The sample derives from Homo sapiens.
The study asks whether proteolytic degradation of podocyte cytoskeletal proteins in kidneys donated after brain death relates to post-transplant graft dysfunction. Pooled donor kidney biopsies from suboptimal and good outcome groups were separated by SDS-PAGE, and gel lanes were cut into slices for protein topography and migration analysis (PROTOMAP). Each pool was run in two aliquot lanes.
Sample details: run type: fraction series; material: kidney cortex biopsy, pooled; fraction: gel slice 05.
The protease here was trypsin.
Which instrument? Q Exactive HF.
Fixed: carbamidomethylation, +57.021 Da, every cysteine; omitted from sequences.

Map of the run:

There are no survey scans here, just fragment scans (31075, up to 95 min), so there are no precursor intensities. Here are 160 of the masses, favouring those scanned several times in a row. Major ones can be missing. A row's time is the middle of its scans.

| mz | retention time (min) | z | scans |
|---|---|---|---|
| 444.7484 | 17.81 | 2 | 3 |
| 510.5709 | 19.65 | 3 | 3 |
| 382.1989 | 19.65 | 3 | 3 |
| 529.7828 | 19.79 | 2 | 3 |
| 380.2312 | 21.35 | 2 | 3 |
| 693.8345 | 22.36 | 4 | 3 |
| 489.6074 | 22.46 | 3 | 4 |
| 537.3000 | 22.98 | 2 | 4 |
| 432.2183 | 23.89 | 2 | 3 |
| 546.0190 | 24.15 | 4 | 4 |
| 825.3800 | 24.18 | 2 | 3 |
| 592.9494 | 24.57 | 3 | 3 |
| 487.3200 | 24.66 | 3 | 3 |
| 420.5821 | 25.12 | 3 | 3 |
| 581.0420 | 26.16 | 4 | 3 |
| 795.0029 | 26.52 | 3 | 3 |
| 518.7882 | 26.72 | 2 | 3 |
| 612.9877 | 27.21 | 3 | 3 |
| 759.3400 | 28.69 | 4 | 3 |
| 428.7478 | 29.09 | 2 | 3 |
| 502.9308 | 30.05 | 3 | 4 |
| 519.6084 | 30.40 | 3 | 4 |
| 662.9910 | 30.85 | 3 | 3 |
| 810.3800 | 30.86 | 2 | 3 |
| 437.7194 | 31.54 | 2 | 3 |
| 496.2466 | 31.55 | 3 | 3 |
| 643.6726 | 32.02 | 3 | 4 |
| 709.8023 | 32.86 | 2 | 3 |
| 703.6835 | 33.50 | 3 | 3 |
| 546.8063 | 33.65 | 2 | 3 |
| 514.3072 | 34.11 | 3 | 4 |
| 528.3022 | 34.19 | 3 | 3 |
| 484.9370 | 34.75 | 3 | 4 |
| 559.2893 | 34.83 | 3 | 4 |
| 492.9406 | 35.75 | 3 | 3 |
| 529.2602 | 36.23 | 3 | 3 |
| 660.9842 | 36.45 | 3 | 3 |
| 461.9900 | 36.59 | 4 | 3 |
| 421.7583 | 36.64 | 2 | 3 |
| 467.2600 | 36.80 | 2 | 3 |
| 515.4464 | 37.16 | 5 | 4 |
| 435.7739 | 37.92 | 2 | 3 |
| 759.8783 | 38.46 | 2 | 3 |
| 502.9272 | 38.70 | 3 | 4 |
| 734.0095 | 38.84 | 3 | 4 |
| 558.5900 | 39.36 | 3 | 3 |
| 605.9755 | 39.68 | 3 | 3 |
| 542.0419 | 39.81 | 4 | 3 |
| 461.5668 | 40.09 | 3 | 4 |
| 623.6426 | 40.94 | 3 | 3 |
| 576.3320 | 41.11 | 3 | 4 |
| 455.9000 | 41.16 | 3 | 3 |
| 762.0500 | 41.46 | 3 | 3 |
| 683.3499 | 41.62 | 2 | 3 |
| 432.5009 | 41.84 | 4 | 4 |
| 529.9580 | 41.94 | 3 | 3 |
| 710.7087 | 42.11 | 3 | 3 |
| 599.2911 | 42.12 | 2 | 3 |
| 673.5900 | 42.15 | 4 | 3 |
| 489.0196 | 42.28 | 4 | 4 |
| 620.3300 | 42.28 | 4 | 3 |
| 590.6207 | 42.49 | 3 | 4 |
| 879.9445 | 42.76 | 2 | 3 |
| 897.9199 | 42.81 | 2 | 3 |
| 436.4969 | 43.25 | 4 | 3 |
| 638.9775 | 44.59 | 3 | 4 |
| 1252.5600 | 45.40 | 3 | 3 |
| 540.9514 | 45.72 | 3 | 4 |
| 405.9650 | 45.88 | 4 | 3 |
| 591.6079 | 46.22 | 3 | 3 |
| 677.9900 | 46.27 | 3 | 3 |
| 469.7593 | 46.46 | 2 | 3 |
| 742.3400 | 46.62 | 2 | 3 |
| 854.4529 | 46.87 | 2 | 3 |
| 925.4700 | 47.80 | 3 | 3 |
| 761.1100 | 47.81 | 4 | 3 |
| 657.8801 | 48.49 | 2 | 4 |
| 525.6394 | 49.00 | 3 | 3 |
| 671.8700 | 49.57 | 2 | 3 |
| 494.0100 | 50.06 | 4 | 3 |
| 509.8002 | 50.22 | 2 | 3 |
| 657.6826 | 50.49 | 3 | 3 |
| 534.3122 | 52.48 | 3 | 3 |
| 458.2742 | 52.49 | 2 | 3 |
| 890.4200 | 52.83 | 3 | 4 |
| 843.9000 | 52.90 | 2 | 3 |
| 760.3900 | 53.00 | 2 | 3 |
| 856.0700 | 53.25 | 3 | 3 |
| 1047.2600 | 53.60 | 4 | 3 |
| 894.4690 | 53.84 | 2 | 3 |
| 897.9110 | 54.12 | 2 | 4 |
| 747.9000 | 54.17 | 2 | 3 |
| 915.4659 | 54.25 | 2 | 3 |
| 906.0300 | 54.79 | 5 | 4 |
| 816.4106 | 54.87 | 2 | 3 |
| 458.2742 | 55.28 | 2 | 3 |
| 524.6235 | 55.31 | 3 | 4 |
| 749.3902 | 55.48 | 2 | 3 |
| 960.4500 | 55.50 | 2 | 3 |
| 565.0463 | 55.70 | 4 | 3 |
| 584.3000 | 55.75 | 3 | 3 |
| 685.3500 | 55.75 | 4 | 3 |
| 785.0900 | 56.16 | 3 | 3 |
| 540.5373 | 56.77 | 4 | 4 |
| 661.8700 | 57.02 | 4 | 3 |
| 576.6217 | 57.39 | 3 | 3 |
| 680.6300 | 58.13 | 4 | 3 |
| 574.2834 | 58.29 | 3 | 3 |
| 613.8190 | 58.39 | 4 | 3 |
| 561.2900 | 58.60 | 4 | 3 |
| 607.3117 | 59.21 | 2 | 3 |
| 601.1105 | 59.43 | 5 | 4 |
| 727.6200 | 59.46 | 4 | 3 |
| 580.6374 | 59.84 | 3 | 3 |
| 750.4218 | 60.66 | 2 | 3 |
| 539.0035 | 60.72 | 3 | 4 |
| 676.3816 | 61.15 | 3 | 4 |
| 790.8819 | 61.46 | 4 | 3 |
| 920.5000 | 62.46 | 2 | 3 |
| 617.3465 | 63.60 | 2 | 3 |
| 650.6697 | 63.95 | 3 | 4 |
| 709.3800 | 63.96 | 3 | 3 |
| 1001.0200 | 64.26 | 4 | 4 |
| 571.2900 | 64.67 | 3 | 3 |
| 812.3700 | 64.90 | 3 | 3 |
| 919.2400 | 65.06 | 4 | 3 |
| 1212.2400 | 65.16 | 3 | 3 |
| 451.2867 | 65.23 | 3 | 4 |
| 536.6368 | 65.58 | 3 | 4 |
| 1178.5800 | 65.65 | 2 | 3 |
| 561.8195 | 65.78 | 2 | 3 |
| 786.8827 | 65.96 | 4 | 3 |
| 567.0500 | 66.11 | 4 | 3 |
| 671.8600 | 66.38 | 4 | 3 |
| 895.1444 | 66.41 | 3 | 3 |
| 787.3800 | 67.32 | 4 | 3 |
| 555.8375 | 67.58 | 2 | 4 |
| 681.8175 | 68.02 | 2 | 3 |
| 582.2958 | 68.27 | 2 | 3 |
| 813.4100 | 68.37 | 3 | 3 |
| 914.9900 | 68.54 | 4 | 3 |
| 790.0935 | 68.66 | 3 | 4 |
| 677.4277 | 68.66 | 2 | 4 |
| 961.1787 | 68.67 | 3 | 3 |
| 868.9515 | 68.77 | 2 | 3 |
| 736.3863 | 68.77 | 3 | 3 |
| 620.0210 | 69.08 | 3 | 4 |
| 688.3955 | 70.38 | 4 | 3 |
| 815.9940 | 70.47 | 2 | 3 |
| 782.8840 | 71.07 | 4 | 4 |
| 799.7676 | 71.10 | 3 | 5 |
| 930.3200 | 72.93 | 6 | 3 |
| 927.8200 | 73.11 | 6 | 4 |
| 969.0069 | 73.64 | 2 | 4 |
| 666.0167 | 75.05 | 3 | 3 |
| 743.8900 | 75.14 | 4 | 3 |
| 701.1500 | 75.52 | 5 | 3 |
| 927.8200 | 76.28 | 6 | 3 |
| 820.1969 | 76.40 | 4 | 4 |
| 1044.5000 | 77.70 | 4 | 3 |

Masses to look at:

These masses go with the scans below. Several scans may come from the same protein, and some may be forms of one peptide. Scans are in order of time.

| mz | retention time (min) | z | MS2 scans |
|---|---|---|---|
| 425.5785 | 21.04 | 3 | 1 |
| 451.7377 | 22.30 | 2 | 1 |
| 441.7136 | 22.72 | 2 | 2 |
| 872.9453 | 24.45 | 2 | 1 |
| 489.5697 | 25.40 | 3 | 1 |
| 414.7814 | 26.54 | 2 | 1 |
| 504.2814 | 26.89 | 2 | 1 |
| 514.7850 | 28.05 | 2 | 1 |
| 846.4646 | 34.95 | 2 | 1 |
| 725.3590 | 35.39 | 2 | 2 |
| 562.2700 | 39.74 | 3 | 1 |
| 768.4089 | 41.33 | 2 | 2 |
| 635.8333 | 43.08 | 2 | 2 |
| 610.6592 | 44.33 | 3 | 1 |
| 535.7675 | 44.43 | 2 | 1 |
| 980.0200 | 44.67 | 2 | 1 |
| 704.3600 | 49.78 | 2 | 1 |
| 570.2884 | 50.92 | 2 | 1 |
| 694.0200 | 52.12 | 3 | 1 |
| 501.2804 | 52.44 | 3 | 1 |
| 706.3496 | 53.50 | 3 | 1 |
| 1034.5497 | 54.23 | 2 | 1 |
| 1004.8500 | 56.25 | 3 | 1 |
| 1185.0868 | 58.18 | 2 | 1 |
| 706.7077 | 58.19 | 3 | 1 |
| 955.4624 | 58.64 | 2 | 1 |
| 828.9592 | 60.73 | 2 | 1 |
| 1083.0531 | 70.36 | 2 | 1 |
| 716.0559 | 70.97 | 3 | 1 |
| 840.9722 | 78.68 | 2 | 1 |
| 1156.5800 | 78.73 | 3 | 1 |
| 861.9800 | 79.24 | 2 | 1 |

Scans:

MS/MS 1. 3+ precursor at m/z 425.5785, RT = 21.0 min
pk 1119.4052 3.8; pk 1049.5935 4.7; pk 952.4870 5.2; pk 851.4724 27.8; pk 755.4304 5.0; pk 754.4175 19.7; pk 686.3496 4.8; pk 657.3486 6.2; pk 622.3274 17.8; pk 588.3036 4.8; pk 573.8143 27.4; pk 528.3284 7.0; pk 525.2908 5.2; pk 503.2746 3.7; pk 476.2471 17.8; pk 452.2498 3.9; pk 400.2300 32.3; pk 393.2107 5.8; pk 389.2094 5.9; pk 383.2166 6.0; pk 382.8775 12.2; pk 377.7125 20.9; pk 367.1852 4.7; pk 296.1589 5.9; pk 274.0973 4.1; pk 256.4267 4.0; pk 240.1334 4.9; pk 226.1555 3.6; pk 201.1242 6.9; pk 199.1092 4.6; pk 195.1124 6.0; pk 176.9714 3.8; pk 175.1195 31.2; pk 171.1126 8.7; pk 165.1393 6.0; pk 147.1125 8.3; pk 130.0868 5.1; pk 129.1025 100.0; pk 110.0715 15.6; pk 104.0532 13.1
Best hit: KPPTPPEKPQR
Confidence: almost certain, 99%
From: Unconventional myosin-XVB (MYO15B, Q96JP2)
Ion assignments: y3+ (400.2300), y1+ (175.1195), y7+ (851.4724), y10++ (573.8143), y6++ (377.7125), y6+ (754.4175), y10+++ (382.8775), y4+ (528.3284), internal-PPT (296.1589), internal-PPTP (393.2107), y9++ (525.2908), y9+ (1049.5935), internal-PPEK (452.2498), b2+ (226.1555)

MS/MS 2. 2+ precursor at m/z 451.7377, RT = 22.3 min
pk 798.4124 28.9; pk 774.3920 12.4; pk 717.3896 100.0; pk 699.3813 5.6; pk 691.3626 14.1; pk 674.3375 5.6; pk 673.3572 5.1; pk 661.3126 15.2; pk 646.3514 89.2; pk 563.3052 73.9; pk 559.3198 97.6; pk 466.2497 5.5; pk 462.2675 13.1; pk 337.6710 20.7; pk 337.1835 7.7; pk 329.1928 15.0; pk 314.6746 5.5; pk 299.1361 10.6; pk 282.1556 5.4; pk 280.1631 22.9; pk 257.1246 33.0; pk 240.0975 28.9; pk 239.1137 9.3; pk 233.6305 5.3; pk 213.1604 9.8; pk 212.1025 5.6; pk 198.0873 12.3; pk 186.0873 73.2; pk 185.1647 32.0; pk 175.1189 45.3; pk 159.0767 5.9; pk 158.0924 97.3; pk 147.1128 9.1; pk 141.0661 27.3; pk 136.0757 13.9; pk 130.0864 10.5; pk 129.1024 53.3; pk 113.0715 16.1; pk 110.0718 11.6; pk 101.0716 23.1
Best hit: NAASPTSVR
Confidence: almost certain, 99%
From: Sideroflexin-2 (SFXN2, Q96NB2)
Ion assignments: y7+ (717.3896), y5+ (559.3198), a2+ (158.0924), y6+ (646.3514), b2+ (186.0873), y1+ (175.1189), b3+ (257.1246), b3-NH3+ (240.0975), internal-AS-H2O (141.0661), y5++ (280.1631), y4+ (462.2675), b3-H2O+ (239.1137), internal-AS (159.0767), y7-H2O+ (699.3813), y6-H2O++ (314.6746)
Looks chimeric with: LVQPHGPR (2+), giving b2+ (213.1604), y3+ (329.1928), y4+ (466.2497), y5+ (563.3052), y6+ (691.3626)

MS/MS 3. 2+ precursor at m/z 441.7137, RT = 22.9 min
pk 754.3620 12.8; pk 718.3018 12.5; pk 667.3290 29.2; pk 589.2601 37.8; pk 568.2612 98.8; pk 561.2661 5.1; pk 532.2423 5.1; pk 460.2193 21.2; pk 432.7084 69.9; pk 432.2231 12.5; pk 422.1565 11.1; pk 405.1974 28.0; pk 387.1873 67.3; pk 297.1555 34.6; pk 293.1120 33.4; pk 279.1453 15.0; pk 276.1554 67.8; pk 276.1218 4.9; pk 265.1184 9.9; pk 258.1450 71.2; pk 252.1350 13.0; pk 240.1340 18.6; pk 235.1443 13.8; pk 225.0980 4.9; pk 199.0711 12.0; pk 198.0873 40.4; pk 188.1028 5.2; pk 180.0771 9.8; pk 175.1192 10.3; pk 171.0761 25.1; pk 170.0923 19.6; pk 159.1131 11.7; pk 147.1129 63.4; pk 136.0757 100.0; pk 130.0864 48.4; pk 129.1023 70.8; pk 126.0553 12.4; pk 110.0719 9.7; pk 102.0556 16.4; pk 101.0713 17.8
Best hit: QSVYEEK
Confidence: almost certain, 99%
From: Eukaryotic translation initiation factor 3 subunit A (EIF3A, Q14152)
Ion assignments: imm Y (136.0757), y4+ (568.2612), y2-H2O+ (258.1450), y1-H2O+ (129.1023), p-H2O++ (432.7084), y2+ (276.1554), y3-H2O+ (387.1873), y1+ (147.1129), y1-NH3+ (130.0864), b2-H2O+ (198.0873), b5-H2O+ (589.2601), b3-H2O+ (297.1555), internal-YE (293.1120), y5+ (667.3290), y3+ (405.1974), b4-H2O+ (460.2193), a1+ (101.0713), imm E (102.0556), y6+ (754.3620), b6-H2O+ (718.3018), b2-NH3+ (199.0711), internal-YEE (422.1565), internal-YE-CO (265.1184), a2+ (188.1028), y4-NH3++ (276.1218)

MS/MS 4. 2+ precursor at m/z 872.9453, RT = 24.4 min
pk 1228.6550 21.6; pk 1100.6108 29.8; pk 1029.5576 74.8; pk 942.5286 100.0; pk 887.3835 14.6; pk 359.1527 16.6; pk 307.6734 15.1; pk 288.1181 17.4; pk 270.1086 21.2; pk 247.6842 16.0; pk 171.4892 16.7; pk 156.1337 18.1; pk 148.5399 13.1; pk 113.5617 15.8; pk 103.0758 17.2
Best hit: ASEAASQASPSAVTSKPR
Confidence: highly likely, 90%
From: Unconventional myosin-XVB (MYO15B, Q96JP2)
Ion assignments: y9+ (942.5286), y10+ (1029.5576), y11+ (1100.6108), y12+ (1228.6550), b3-H2O+ (270.1086), b3+ (288.1181), b4+ (359.1527)

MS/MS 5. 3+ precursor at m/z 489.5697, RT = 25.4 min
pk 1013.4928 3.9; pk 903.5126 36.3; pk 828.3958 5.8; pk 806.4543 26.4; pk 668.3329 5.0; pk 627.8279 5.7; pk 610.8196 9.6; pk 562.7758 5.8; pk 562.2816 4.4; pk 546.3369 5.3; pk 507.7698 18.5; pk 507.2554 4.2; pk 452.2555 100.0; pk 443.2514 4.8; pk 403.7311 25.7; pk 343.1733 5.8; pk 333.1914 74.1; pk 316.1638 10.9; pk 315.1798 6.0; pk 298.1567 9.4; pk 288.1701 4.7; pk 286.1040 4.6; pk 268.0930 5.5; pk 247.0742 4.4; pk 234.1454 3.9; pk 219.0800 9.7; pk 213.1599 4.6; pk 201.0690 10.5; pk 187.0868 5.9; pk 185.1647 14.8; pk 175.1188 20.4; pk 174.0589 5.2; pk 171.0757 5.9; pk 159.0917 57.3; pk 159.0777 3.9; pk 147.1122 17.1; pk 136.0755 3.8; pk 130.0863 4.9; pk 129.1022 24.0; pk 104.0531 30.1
Best hit: no confident match

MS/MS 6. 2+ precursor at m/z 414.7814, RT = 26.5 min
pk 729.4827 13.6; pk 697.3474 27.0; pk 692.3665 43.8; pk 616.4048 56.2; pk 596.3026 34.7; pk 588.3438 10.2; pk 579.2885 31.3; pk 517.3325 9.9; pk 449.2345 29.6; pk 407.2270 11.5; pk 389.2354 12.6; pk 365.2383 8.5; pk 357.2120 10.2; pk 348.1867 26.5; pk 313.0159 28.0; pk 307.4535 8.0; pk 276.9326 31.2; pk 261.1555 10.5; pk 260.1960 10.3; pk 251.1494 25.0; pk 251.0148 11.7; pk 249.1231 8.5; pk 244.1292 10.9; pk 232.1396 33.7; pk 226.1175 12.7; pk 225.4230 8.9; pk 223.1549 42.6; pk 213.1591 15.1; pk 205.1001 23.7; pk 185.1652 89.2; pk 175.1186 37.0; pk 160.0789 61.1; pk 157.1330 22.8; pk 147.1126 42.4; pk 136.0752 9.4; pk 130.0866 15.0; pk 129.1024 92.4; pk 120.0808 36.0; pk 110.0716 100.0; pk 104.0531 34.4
Best hit: VIVKELK
Confidence: almost certain, 99%
From: Serine/threonine-protein kinase LMTK2 (LMTK2, Q8IWU2)
Ion assignments: y1-H2O+ (129.1024), a2+ (185.1652), y5+ (616.4048), y1+ (147.1126), b2+ (213.1591), y1-NH3+ (130.0866), y6+ (729.4827), y3+ (389.2354), y2+ (260.1960), internal-VKE (357.2120), y4+ (517.3325)
Looks chimeric with: MTFTSNK (2+), giving y2+ (261.1555), y3+ (348.1867), y4+ (449.2345), y5+ (596.3026), y6+ (697.3474)

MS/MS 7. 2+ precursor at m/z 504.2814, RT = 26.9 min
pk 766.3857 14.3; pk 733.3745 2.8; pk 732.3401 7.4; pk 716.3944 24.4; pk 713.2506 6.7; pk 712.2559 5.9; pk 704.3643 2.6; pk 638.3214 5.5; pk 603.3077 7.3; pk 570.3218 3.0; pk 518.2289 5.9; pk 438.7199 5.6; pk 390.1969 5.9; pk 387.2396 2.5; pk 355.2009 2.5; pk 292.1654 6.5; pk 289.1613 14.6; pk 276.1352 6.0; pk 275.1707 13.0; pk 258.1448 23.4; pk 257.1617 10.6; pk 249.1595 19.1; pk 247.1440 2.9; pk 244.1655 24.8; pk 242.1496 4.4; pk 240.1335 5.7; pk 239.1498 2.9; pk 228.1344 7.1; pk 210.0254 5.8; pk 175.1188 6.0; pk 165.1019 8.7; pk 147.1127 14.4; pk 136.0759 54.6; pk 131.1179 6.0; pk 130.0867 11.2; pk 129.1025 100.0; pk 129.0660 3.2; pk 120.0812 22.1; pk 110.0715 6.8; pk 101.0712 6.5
Best hit: YKLNVDQK
Confidence: almost certain, 99%
From: SWI/SNF-related matrix-associated actin-dependent regulator of chromatin subfamily A member 4 (SMARCA4, P51532) (or a close relative)
Ion assignments: y1-H2O+ (129.1025), imm Y (136.0759), y6+ (716.3944), y2-NH3+ (258.1448), y1+ (147.1127), y2+ (275.1707), y1-NH3+ (130.0867), y2-H2O+ (257.1617), y5+ (603.3077), b2+ (292.1654), imm Q (101.0712), y3+ (390.1969), b3-H2O+ (387.2396)

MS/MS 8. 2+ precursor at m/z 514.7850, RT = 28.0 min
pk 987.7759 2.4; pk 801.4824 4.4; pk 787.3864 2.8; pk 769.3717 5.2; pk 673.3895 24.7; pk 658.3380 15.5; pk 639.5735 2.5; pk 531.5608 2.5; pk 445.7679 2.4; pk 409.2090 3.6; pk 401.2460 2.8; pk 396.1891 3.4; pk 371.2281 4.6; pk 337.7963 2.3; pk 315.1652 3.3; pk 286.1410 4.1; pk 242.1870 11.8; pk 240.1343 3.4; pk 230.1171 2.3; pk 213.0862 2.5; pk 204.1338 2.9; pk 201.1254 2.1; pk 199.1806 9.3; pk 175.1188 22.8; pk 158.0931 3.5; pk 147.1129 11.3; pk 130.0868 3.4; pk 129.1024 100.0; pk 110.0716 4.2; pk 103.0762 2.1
Best hit: LKEPDIEGK
Confidence: almost certain, 99%
From: Serine/threonine-protein kinase LMTK2 (LMTK2, Q8IWU2)
Ion assignments: y1-H2O+ (129.1024), y6+ (658.3380), b2+ (242.1870), y1+ (147.1129), y7-H2O+ (769.3717), b3+ (371.2281), y1-NH3+ (130.0868), y3-H2O+ (315.1652), y2+ (204.1338), y7+ (787.3864)

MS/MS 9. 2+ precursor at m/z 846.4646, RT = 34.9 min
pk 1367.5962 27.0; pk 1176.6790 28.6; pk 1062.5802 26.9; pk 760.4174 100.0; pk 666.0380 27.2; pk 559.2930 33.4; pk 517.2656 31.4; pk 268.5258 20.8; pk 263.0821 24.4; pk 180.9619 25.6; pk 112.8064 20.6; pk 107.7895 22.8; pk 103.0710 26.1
Best hit: TTSNLLSSKPSLQTSK
Confidence: about even, 60%
From: Serine/threonine-protein kinase LMTK2 (LMTK2, Q8IWU2), if the peptide is right
Ion assignments: y7+ (760.4174), b5+ (517.2656), y10+ (1062.5802)

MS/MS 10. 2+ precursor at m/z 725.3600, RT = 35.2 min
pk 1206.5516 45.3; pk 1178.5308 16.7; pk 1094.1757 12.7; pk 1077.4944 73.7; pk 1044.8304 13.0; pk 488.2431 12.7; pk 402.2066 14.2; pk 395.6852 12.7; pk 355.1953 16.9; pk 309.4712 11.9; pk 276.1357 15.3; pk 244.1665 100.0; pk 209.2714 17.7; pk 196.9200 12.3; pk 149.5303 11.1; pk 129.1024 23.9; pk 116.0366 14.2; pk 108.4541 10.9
Best hit: VRYTNWAADEPK
Confidence: highly likely, 90%
From: Macrophage mannose receptor 1 (MRC1, P22897)
Ion assignments: y2+ (244.1665), b9+ (1077.4944), b10+ (1206.5516), y1-H2O+ (129.1024), y3-H2O+ (355.1953), b3-NH3+ (402.2066), y4+ (488.2431)

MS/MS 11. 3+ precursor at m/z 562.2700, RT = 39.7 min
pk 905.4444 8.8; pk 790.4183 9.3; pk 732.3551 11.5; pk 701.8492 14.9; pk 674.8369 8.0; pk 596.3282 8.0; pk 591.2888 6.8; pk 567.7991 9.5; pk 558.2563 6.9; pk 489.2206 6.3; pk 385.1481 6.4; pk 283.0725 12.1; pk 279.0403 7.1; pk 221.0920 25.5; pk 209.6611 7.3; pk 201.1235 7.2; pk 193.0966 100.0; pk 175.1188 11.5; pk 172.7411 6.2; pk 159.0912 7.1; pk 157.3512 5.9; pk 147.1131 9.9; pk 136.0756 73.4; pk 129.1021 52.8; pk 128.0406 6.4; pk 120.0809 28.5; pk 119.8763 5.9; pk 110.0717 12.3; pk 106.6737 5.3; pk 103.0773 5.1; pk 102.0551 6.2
Best hit: GYDDVTKDINEMRK selected as M+1
Confidence: highly likely, 90%
From: Solute carrier family 2, facilitated glucose transporter member 2 (SLC2A2, P11168)
Ion assignments: a2+ (193.0966), imm Y (136.0756), y1-H2O+ (129.1021), b2+ (221.0920), y12++ (732.3551), y1+ (147.1131), y9++ (567.7991), y6+ (790.4183), y7+ (905.4444), y11++ (674.8369), internal-VT (201.1235), imm E (102.0551)

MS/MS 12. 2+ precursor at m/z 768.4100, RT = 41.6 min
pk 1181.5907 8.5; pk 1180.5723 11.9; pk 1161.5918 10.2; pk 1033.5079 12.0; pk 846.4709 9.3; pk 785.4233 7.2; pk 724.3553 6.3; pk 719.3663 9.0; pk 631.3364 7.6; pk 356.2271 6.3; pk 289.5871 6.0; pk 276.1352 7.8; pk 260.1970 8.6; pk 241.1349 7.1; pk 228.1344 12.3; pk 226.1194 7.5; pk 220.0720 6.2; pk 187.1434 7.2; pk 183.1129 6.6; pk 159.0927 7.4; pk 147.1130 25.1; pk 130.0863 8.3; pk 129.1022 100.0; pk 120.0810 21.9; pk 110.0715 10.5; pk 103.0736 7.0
Best hit: KAGVFSDLSNQELK
Confidence: highly likely, 90%
From: Diamine oxidase [copper-containing] (AOC1, P19801)
Ion assignments: y1-H2O+ (129.1022), y1+ (147.1130), imm F (120.0810), internal-AGV (228.1344), y9+ (1033.5079), y10+ (1180.5723), y2+ (260.1970), y1-NH3+ (130.0863), y5+ (631.3364), b2-NH3+ (183.1129), b4+ (356.2271)

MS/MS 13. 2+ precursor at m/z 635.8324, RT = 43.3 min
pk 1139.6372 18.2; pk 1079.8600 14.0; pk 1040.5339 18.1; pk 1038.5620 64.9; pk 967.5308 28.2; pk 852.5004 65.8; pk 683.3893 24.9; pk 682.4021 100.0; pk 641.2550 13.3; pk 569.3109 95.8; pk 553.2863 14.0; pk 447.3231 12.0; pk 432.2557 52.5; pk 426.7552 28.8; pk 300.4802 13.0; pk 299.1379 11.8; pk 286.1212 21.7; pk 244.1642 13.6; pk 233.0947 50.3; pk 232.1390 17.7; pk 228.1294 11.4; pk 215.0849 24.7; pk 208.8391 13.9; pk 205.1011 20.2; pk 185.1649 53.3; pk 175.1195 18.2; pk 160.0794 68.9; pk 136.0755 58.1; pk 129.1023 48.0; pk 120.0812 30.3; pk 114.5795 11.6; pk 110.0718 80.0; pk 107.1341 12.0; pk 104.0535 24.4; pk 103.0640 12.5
Best hit: MTADGILHTVGR
Confidence: almost certain, 99%
From: Solute carrier family 22 member 11 (SLC22A11, Q9NSA0)
Ion assignments: y6+ (682.4021), y5+ (569.3109), imm H (110.0718), y8+ (852.5004), y10+ (1038.5620), y4+ (432.2557), b2+ (233.0947), y8++ (426.7552), y9+ (967.5308), b2-H2O+ (215.0849), imm M (104.0535), b3-H2O+ (286.1212), a2+ (205.1011), y11+ (1139.6372), y1+ (175.1195), y2+ (232.1390)

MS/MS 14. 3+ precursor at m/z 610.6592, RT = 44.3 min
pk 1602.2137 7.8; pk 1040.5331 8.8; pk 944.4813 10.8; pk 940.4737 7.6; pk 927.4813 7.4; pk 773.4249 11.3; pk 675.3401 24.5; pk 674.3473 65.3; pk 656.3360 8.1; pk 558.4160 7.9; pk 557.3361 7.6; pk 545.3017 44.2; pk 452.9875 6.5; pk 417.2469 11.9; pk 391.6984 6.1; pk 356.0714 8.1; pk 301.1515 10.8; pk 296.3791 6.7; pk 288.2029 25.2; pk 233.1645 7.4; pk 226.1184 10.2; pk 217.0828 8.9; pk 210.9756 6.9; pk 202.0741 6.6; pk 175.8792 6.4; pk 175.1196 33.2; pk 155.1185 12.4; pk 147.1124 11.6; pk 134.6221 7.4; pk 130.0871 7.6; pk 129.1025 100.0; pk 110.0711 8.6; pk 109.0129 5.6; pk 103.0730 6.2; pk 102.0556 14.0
Best hit: LKDTVLSEGNVEQELR
Confidence: almost certain, 98%
From: Dedicator of cytokinesis protein 6 (DOCK6, Q96HP0)
Ion assignments: y5+ (674.3473), y4+ (545.3017), y1+ (175.1196), y2+ (288.2029), imm E (102.0556), y3+ (417.2469), y6+ (773.4249), y8+ (944.4813), internal-DT (217.0828), b10-NH3+ (1040.5331), y5-H2O+ (656.3360), b5+ (557.3361)

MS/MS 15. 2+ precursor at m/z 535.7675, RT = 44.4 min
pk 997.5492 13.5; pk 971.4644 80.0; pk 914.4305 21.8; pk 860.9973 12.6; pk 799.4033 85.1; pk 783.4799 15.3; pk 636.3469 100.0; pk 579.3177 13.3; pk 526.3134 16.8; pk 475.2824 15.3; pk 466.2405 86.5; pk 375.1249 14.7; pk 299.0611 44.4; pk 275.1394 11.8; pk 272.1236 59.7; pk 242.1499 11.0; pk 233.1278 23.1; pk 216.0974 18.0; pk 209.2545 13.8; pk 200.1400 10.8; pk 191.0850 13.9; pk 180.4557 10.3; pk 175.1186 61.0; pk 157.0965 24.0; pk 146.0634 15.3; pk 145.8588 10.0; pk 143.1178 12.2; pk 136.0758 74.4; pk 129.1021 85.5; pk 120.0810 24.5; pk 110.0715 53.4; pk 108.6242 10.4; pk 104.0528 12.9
Best hit: VGDYGIGFSR
Confidence: almost certain, 99%
From: Serine/threonine-protein kinase LMTK2 (LMTK2, Q8IWU2)
Ion assignments: y6+ (636.3469), y4+ (466.2405), a2+ (129.1021), y7+ (799.4033), y9+ (971.4644), imm Y (136.0758), y1+ (175.1186), b3+ (272.1236), imm F (120.0810), b2+ (157.0965), y8+ (914.4305), y5+ (579.3177)

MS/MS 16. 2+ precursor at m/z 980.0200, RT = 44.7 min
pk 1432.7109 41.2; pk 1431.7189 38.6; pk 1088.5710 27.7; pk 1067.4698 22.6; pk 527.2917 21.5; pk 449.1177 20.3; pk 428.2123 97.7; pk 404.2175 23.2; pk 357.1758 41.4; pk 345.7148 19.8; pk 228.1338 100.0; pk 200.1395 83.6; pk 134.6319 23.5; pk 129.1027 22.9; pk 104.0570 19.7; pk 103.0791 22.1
Best hit: NLEAVETLNQLNSKDAAK selected as M+1
Confidence: highly likely, 90%
From: Serine/threonine-protein kinase LMTK2 (LMTK2, Q8IWU2)
Ion assignments: b2+ (228.1338), b4+ (428.2123), a2+ (200.1395), b3+ (357.1758), y13+ M+1 (1432.7109), y13+ (1431.7189), y10+ (1088.5710), y4+ (404.2175), y1-H2O+ (129.1027), b5+ (527.2917)

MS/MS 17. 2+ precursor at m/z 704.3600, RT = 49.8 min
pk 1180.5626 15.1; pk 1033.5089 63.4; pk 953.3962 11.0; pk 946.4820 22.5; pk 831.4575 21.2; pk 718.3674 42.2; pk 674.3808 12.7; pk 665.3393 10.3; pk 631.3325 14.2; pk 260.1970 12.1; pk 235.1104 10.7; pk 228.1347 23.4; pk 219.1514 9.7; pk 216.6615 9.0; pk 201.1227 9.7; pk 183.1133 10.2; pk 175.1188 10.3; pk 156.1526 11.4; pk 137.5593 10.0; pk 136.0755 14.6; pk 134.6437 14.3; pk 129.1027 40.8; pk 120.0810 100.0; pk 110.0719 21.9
Compared with scan 12, this peptide measures about 128.10 Da lighter. Shared peaks include scan 12's y2+, y5+, y9+ and y10+.
Best hit: AGVFSDLSNQELK
Confidence: almost certain, 99%
From: Diamine oxidase [copper-containing] (AOC1, P19801)
Ion assignments: imm F (120.0810), y9+ (1033.5089), y6+ (718.3674), y1-H2O+ (129.1027), b3+ (228.1347), y8+ (946.4820), y7+ (831.4575), y10+ (1180.5626), y5+ (631.3325), y2+ (260.1970), internal-LS-H2O (183.1133), internal-LS (201.1227)

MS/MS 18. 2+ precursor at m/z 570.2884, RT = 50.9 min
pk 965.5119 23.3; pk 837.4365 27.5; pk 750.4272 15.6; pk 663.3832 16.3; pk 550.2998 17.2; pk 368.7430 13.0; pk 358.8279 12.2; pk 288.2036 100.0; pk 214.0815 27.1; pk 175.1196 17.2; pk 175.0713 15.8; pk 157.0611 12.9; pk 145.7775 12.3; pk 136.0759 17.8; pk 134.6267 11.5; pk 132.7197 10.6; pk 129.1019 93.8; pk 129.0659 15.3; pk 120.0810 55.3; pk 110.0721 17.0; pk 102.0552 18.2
Best hit: SSGASSIFDLR
Confidence: almost certain, 99%
From: Dedicator of cytokinesis protein 6 (DOCK6, Q96HP0)
Ion assignments: y2+ (288.2036), imm F (120.0810), y7+ (837.4365), b3-H2O+ (214.0815), y9+ (965.5119), y1+ (175.1196), y4+ (550.2998), y5+ (663.3832), b2+ (175.0713), internal-GA (129.0659), b2-H2O+ (157.0611)

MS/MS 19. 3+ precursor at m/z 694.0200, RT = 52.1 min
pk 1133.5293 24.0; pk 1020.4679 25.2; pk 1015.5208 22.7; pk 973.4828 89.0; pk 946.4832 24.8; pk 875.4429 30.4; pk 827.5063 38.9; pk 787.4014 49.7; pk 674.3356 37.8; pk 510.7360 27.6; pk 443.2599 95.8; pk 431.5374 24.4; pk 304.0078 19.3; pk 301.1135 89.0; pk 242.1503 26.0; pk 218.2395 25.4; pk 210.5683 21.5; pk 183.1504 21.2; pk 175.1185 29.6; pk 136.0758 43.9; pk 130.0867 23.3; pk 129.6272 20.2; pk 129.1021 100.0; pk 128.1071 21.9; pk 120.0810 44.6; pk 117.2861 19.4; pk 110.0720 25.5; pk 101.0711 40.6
Best hit: none found

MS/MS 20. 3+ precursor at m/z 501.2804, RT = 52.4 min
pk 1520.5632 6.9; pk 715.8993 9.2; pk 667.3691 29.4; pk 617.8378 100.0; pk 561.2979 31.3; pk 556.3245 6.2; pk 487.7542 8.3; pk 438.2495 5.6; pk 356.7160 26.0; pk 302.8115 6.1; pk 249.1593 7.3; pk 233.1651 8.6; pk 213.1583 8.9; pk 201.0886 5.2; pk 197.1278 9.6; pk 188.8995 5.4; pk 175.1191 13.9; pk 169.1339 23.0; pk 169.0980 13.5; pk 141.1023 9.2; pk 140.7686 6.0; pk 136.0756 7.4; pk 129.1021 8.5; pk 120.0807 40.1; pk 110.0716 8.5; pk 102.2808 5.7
Best hit: APVLFFDRNPIGR
Confidence: almost certain, 99%
From: ATP-binding cassette sub-family C member 4 (ABCC4, O15439)
Ion assignments: y10++ (617.8378), imm F (120.0807), y9++ (561.2979), y11++ (667.3691), y6++ (356.7160), internal-PV-CO (169.1339), y1+ (175.1191), b2+ (169.0980), internal-PV (197.1278), y12++ (715.8993), a2+ (141.1023), internal-VL (213.1583), y8++ (487.7542), y5+ (556.3245)

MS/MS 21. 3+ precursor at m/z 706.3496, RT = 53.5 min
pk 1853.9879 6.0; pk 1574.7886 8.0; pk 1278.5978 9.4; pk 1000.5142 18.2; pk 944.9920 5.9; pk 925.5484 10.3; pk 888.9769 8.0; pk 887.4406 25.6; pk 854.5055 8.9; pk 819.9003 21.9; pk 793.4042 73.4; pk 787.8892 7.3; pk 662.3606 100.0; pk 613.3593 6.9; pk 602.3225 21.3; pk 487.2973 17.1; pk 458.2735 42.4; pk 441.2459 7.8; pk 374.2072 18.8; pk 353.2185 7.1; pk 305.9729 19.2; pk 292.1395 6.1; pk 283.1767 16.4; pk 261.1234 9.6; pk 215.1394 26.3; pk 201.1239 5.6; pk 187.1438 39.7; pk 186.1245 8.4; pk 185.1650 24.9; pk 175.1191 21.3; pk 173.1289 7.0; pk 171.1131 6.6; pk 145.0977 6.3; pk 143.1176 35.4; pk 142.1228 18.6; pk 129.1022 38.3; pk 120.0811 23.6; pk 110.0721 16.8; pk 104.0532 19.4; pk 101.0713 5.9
Best hit: not identified

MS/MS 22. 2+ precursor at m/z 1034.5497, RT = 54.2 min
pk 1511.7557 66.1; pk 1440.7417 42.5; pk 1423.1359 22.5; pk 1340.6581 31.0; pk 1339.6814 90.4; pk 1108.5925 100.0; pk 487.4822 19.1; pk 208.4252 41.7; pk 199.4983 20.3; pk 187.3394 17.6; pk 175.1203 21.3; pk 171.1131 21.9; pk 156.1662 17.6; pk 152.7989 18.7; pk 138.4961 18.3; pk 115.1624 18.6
Best hit: AVLSSVATGSSPGITLTTYSR
Confidence: highly likely, 90%
From: Multidrug and toxin extrusion protein 2 (SLC47A2, Q86VL8)
Ion assignments: y10+ (1108.5925), y13+ (1339.6814), y15+ (1511.7557), y14+ (1440.7417), b2+ (171.1131), y1+ (175.1203)

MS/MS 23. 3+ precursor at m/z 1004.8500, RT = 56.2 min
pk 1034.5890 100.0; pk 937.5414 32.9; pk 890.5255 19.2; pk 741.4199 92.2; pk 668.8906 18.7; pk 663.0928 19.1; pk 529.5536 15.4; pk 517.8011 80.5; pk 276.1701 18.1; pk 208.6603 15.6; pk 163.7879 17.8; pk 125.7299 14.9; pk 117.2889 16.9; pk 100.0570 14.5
Best hit: SGIDFGSLLKKDNEESEQPPVPGTPTLR selected as M+1
Confidence: about even, 50%
Alternative assignments: SGIDFGSLLKKDN(deam)EESEQPPVPGTPTLR, less likely, 5%
From: ATP-binding cassette sub-family C member 4 (ABCC4, O15439), if the peptide is right
Ion assignments (top candidate): y10+ (1034.5890), y7+ (741.4199), y10++ (517.8011), y9+ (937.5414)

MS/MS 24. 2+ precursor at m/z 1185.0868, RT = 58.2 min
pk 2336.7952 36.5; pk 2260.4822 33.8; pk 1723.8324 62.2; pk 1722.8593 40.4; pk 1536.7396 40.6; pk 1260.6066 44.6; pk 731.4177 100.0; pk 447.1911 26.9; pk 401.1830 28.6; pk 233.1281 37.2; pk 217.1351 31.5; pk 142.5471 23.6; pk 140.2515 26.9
Best hit: EGPYSISVLYGDEEVPRSPFK
Confidence: highly likely, 90%
From: Filamin-A (FLNA, P21333)
Ion assignments: y6+ (731.4177), y11+ (1260.6066), y13+ (1536.7396), y15+ (1722.8593), b4+ (447.1911)

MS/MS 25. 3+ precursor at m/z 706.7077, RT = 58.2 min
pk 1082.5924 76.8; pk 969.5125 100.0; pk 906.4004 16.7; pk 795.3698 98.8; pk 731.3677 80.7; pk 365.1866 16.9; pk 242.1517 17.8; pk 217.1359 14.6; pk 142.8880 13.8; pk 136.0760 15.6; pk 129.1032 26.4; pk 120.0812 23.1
Best hit: KGPNVVGPYGLLQPFADAM(ox)K
Confidence: about even, 60%
From: NADH-ubiquinone oxidoreductase chain 1 (MT-ND1, P03886), if the peptide is right
Ion assignments: b10+ (969.5125), y7+ (795.3698), y7-CH4SO+ (731.3677), b11+ (1082.5924), y1-H2O+ (129.1032), imm F (120.0812), internal-LQ (242.1517), y3+ (365.1866), y8-NH3+ (906.4004), imm Y (136.0760)

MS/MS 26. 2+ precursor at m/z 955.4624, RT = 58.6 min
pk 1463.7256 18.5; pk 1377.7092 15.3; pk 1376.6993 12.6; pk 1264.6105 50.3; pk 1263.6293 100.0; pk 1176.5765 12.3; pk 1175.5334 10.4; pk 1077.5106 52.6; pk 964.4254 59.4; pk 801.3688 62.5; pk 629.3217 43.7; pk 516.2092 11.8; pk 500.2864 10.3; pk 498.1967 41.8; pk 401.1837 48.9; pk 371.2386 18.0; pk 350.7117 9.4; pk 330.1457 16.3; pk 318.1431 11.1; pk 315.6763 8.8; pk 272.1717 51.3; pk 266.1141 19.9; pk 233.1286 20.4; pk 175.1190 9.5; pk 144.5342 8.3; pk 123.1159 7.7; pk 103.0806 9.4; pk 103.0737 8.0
Compared with scan 24, this peptide measures about 459.25 Da lighter. Shifted by that mass: that scan's y6+ to 272.1717 (y2+ here), y11+ to 801.3688 (y7+ here), y13+ to 1077.5106 (y9+ here), y15+ to 1263.6293 (y11+ here).
Best hit: EGPYSISVLYGDEEVPR
Confidence: almost certain, 99%
From: Filamin-A (FLNA, P21333)
Ion assignments: y11+ (1263.6293), y7+ (801.3688), y8+ (964.4254), y9+ (1077.5106), y2+ (272.1717), y5+ (629.3217), b3-H2O+ (266.1141), y13+ (1463.7256), y3+ (371.2386), y12+ M+1 (1377.7092), y12+ (1376.6993), y10+ (1176.5765), b5-H2O+ (516.2092), internal-GPY (318.1431), y4+ (500.2864), y1+ (175.1190)

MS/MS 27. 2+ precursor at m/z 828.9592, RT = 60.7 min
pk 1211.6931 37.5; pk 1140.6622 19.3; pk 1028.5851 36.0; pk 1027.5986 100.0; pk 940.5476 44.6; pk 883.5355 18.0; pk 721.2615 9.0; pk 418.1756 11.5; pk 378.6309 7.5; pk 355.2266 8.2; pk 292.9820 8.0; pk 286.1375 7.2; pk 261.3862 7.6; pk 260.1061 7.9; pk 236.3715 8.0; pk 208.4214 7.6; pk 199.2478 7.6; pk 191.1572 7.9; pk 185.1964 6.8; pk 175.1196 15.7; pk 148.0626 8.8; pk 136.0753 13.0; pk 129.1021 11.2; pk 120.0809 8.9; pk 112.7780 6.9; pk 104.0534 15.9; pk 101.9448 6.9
Best hit: VSMQALSGPTLLGLNR
Confidence: highly likely, 90%
From: Unconventional myosin-XVB (MYO15B, Q96JP2)
Ion assignments: y10+ (1027.5986), y9+ (940.5476), y12+ (1211.6931), y11+ (1140.6622), y8+ (883.5355), imm M (104.0534), y1+ (175.1196), internal-SMQA (418.1756), internal-MQ (260.1061)

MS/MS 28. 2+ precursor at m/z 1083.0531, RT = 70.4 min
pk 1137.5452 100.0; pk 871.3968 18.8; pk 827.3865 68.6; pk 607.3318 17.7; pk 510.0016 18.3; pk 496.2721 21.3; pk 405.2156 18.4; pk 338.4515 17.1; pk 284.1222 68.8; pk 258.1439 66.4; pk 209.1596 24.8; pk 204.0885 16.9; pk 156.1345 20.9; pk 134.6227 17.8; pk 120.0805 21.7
Best hit: SGLFPADIVQPAAAPDFSFSK
Confidence: about even, 60%
From: Unconventional myosin-XVB (MYO15B, Q96JP2), if the peptide is right
Ion assignments: y11+ (1137.5452), internal-PAD (284.1222), y7+ (827.3865), b3+ (258.1439), imm F (120.0805), b4+ (405.2156)

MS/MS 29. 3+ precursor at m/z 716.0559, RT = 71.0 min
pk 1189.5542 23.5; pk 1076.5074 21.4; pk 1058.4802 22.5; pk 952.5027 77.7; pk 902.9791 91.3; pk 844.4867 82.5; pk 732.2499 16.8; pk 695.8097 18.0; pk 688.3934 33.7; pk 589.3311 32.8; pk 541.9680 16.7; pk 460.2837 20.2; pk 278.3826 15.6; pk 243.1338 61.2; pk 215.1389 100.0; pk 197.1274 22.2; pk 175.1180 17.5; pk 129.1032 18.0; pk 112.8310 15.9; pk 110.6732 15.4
Best hit: ELVGEYGRGDLIGVVEALTR
Confidence: highly likely, 90%
From: Patatin-like phospholipase domain-containing protein 6 (PNPLA6, Q8IY17)
Ion assignments: a2+ (215.1389), y17++ (902.9791), y8+ (844.4867), y18++ (952.5027), b2+ (243.1338), y6+ (688.3934), y5+ (589.3311), b10-H2O+ (1058.4802), b10+ (1076.5074), y4+ (460.2837), y1+ (175.1180)

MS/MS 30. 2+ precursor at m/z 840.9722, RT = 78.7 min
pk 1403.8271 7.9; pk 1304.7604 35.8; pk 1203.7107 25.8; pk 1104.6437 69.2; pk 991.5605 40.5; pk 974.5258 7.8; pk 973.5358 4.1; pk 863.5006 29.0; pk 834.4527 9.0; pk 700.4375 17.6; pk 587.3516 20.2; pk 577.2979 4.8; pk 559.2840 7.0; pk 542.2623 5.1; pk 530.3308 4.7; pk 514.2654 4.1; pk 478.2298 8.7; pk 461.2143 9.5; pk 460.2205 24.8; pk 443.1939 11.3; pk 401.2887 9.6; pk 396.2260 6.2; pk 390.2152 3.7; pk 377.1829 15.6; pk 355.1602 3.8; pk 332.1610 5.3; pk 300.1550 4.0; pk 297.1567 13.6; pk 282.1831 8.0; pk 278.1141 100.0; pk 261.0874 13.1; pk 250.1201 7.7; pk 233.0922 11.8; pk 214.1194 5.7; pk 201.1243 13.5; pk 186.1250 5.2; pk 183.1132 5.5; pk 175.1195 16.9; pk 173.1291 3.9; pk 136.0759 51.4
Best hit: YNVTVIQYIGELLR
Confidence: almost certain, 99%
From: Long-chain fatty acid transport protein 2 (SLC27A2, O14975)
Ion assignments: b2+ (278.1141), y9+ (1104.6437), imm Y (136.0759), y8+ (991.5605), y11+ (1304.7604), y7+ (863.5006), y10+ (1203.7107), b4-H2O+ (460.2205), y5+ (587.3516), y6+ (700.4375), y1+ (175.1195), b3+ (377.1829), internal-VT (201.1243), b2-NH3+ (261.0874), y3+ (401.2887), b4+ (478.2298), y12+ (1403.8271), y8-NH3+ (974.5258), a2+ (250.1201), b5-H2O+ (559.2840), internal-NV (214.1194), internal-VT-H2O (183.1132), internal-NV-CO (186.1250), b5+ (577.2979), y4+ (530.3308), internal-IGE (300.1550), internal-VT-CO (173.1291)

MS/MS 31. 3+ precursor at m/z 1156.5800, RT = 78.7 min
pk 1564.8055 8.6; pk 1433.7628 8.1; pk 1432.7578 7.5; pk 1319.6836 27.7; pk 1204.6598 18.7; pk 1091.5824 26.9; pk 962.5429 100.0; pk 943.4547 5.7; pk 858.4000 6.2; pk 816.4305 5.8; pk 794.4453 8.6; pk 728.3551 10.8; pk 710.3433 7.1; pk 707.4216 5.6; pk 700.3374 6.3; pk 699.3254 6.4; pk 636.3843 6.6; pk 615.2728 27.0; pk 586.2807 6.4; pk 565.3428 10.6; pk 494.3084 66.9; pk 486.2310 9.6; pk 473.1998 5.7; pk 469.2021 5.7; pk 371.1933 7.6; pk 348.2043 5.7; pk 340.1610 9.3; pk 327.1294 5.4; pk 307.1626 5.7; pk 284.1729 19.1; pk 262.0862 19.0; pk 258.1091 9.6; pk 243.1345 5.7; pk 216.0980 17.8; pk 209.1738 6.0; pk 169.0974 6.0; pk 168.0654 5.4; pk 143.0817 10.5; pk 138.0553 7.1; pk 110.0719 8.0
Best hit: no reliable match

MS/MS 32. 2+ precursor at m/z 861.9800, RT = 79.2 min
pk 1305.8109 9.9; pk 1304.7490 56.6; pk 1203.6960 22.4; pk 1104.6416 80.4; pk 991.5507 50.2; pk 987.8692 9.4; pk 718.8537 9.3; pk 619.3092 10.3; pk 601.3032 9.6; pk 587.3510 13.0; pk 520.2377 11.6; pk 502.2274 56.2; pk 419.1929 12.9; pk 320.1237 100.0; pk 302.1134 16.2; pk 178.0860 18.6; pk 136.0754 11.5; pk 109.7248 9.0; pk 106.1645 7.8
Best hit: (ac)-YNVTVIQYIGELLR
Confidence: about even, 40%
From: Long-chain fatty acid transport protein 2 (SLC27A2, O14975), if the peptide is right
Ion assignments: b2+ (320.1237), y9+ (1104.6416), y11+ (1304.7490), b4-H2O+ (502.2274), y8+ (991.5507), y10+ (1203.6960), a1+ (178.0860), b2-H2O+ (302.1134), y5+ (587.3510), b3+ (419.1929), b4+ (520.2377), imm Y (136.0754), b5+ (619.3092), b5-H2O+ (601.3032)

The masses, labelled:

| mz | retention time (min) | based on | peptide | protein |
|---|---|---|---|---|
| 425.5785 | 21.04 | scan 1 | KPPTPPEKPQR | MYO15B |
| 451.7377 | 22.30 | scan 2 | NAASPTSVR | SFXN2 |
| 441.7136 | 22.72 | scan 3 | QSVYEEK | EIF3A |
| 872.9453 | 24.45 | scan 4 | ASEAASQASPSAVTSKPR | MYO15B |
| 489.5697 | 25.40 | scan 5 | no label | - |
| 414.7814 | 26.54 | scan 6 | VIVKELK | LMTK2 |
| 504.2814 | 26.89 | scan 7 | YKLNVDQK | SMARCA4 (or a close relative) |
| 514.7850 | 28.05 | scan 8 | LKEPDIEGK | LMTK2 |
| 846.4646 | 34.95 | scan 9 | TTSNLLSSKPSLQTSK (uncertain) | LMTK2, if the peptide is right |
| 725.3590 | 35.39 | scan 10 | VRYTNWAADEPK | MRC1 |
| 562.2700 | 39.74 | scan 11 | GYDDVTKDINEMRK selected as M+1 | SLC2A2 |
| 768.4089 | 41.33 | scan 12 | KAGVFSDLSNQELK | AOC1 |
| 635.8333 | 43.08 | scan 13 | MTADGILHTVGR | SLC22A11 |
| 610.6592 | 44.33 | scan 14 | LKDTVLSEGNVEQELR | DOCK6 |
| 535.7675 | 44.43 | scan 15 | VGDYGIGFSR | LMTK2 |
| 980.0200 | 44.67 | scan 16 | NLEAVETLNQLNSKDAAK selected as M+1 | LMTK2 |
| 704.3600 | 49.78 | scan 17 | AGVFSDLSNQELK | AOC1 |
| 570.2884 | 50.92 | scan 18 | SSGASSIFDLR | DOCK6 |
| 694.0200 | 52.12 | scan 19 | no label | - |
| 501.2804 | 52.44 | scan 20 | APVLFFDRNPIGR | ABCC4 |
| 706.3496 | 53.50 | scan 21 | no label | - |
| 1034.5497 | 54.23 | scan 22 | AVLSSVATGSSPGITLTTYSR | SLC47A2 |
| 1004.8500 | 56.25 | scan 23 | SGIDFGSLLKKDNEESEQPPVPGTPTLR selected as M+1 (uncertain) | ABCC4, if the peptide is right |
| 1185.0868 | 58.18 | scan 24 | EGPYSISVLYGDEEVPRSPFK | FLNA |
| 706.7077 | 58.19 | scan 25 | KGPNVVGPYGLLQPFADAM(ox)K (uncertain) | MT-ND1, if the peptide is right |
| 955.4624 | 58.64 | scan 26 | EGPYSISVLYGDEEVPR | FLNA |
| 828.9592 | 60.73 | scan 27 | VSMQALSGPTLLGLNR | MYO15B |
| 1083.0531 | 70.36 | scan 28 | SGLFPADIVQPAAAPDFSFSK (uncertain) | MYO15B, if the peptide is right |
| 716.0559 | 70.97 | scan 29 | ELVGEYGRGDLIGVVEALTR | PNPLA6 |
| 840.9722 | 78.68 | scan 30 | YNVTVIQYIGELLR | SLC27A2 |
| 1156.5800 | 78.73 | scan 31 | no label | - |
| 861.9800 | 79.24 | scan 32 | (ac)-YNVTVIQYIGELLR (only a guess) | SLC27A2, if the peptide is right |

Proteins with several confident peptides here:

- Scans 1, 4 and 27: 3 peptides of Unconventional myosin-XVB (MYO15B, Q96JP2). These scans cover residues 1972-2000 and 2998-3013 of its 3096 residues. Scan 28 may belong here too.
- Scans 6, 8, 15 and 16: 4 peptides of Serine/threonine-protein kinase LMTK2 (LMTK2, Q8IWU2). These scans cover residues 165-171, 281-290, 943-960 and 1256-1264 of its 1503 residues. Scan 9 may belong here too.
- Scans 12 and 17: 2 peptides of Diamine oxidase [copper-containing] (AOC1, P19801). These scans cover residues 29-42 of its 751 residues.
- Scans 14 and 18: 2 peptides of Dedicator of cytokinesis protein 6 (DOCK6, Q96HP0). These scans cover residues 185-195 and 743-758 of its 2047 residues.
- Scans 24 and 26: 2 peptides of Filamin-A (FLNA, P21333). These scans cover residues 1516-1536 of its 2647 residues.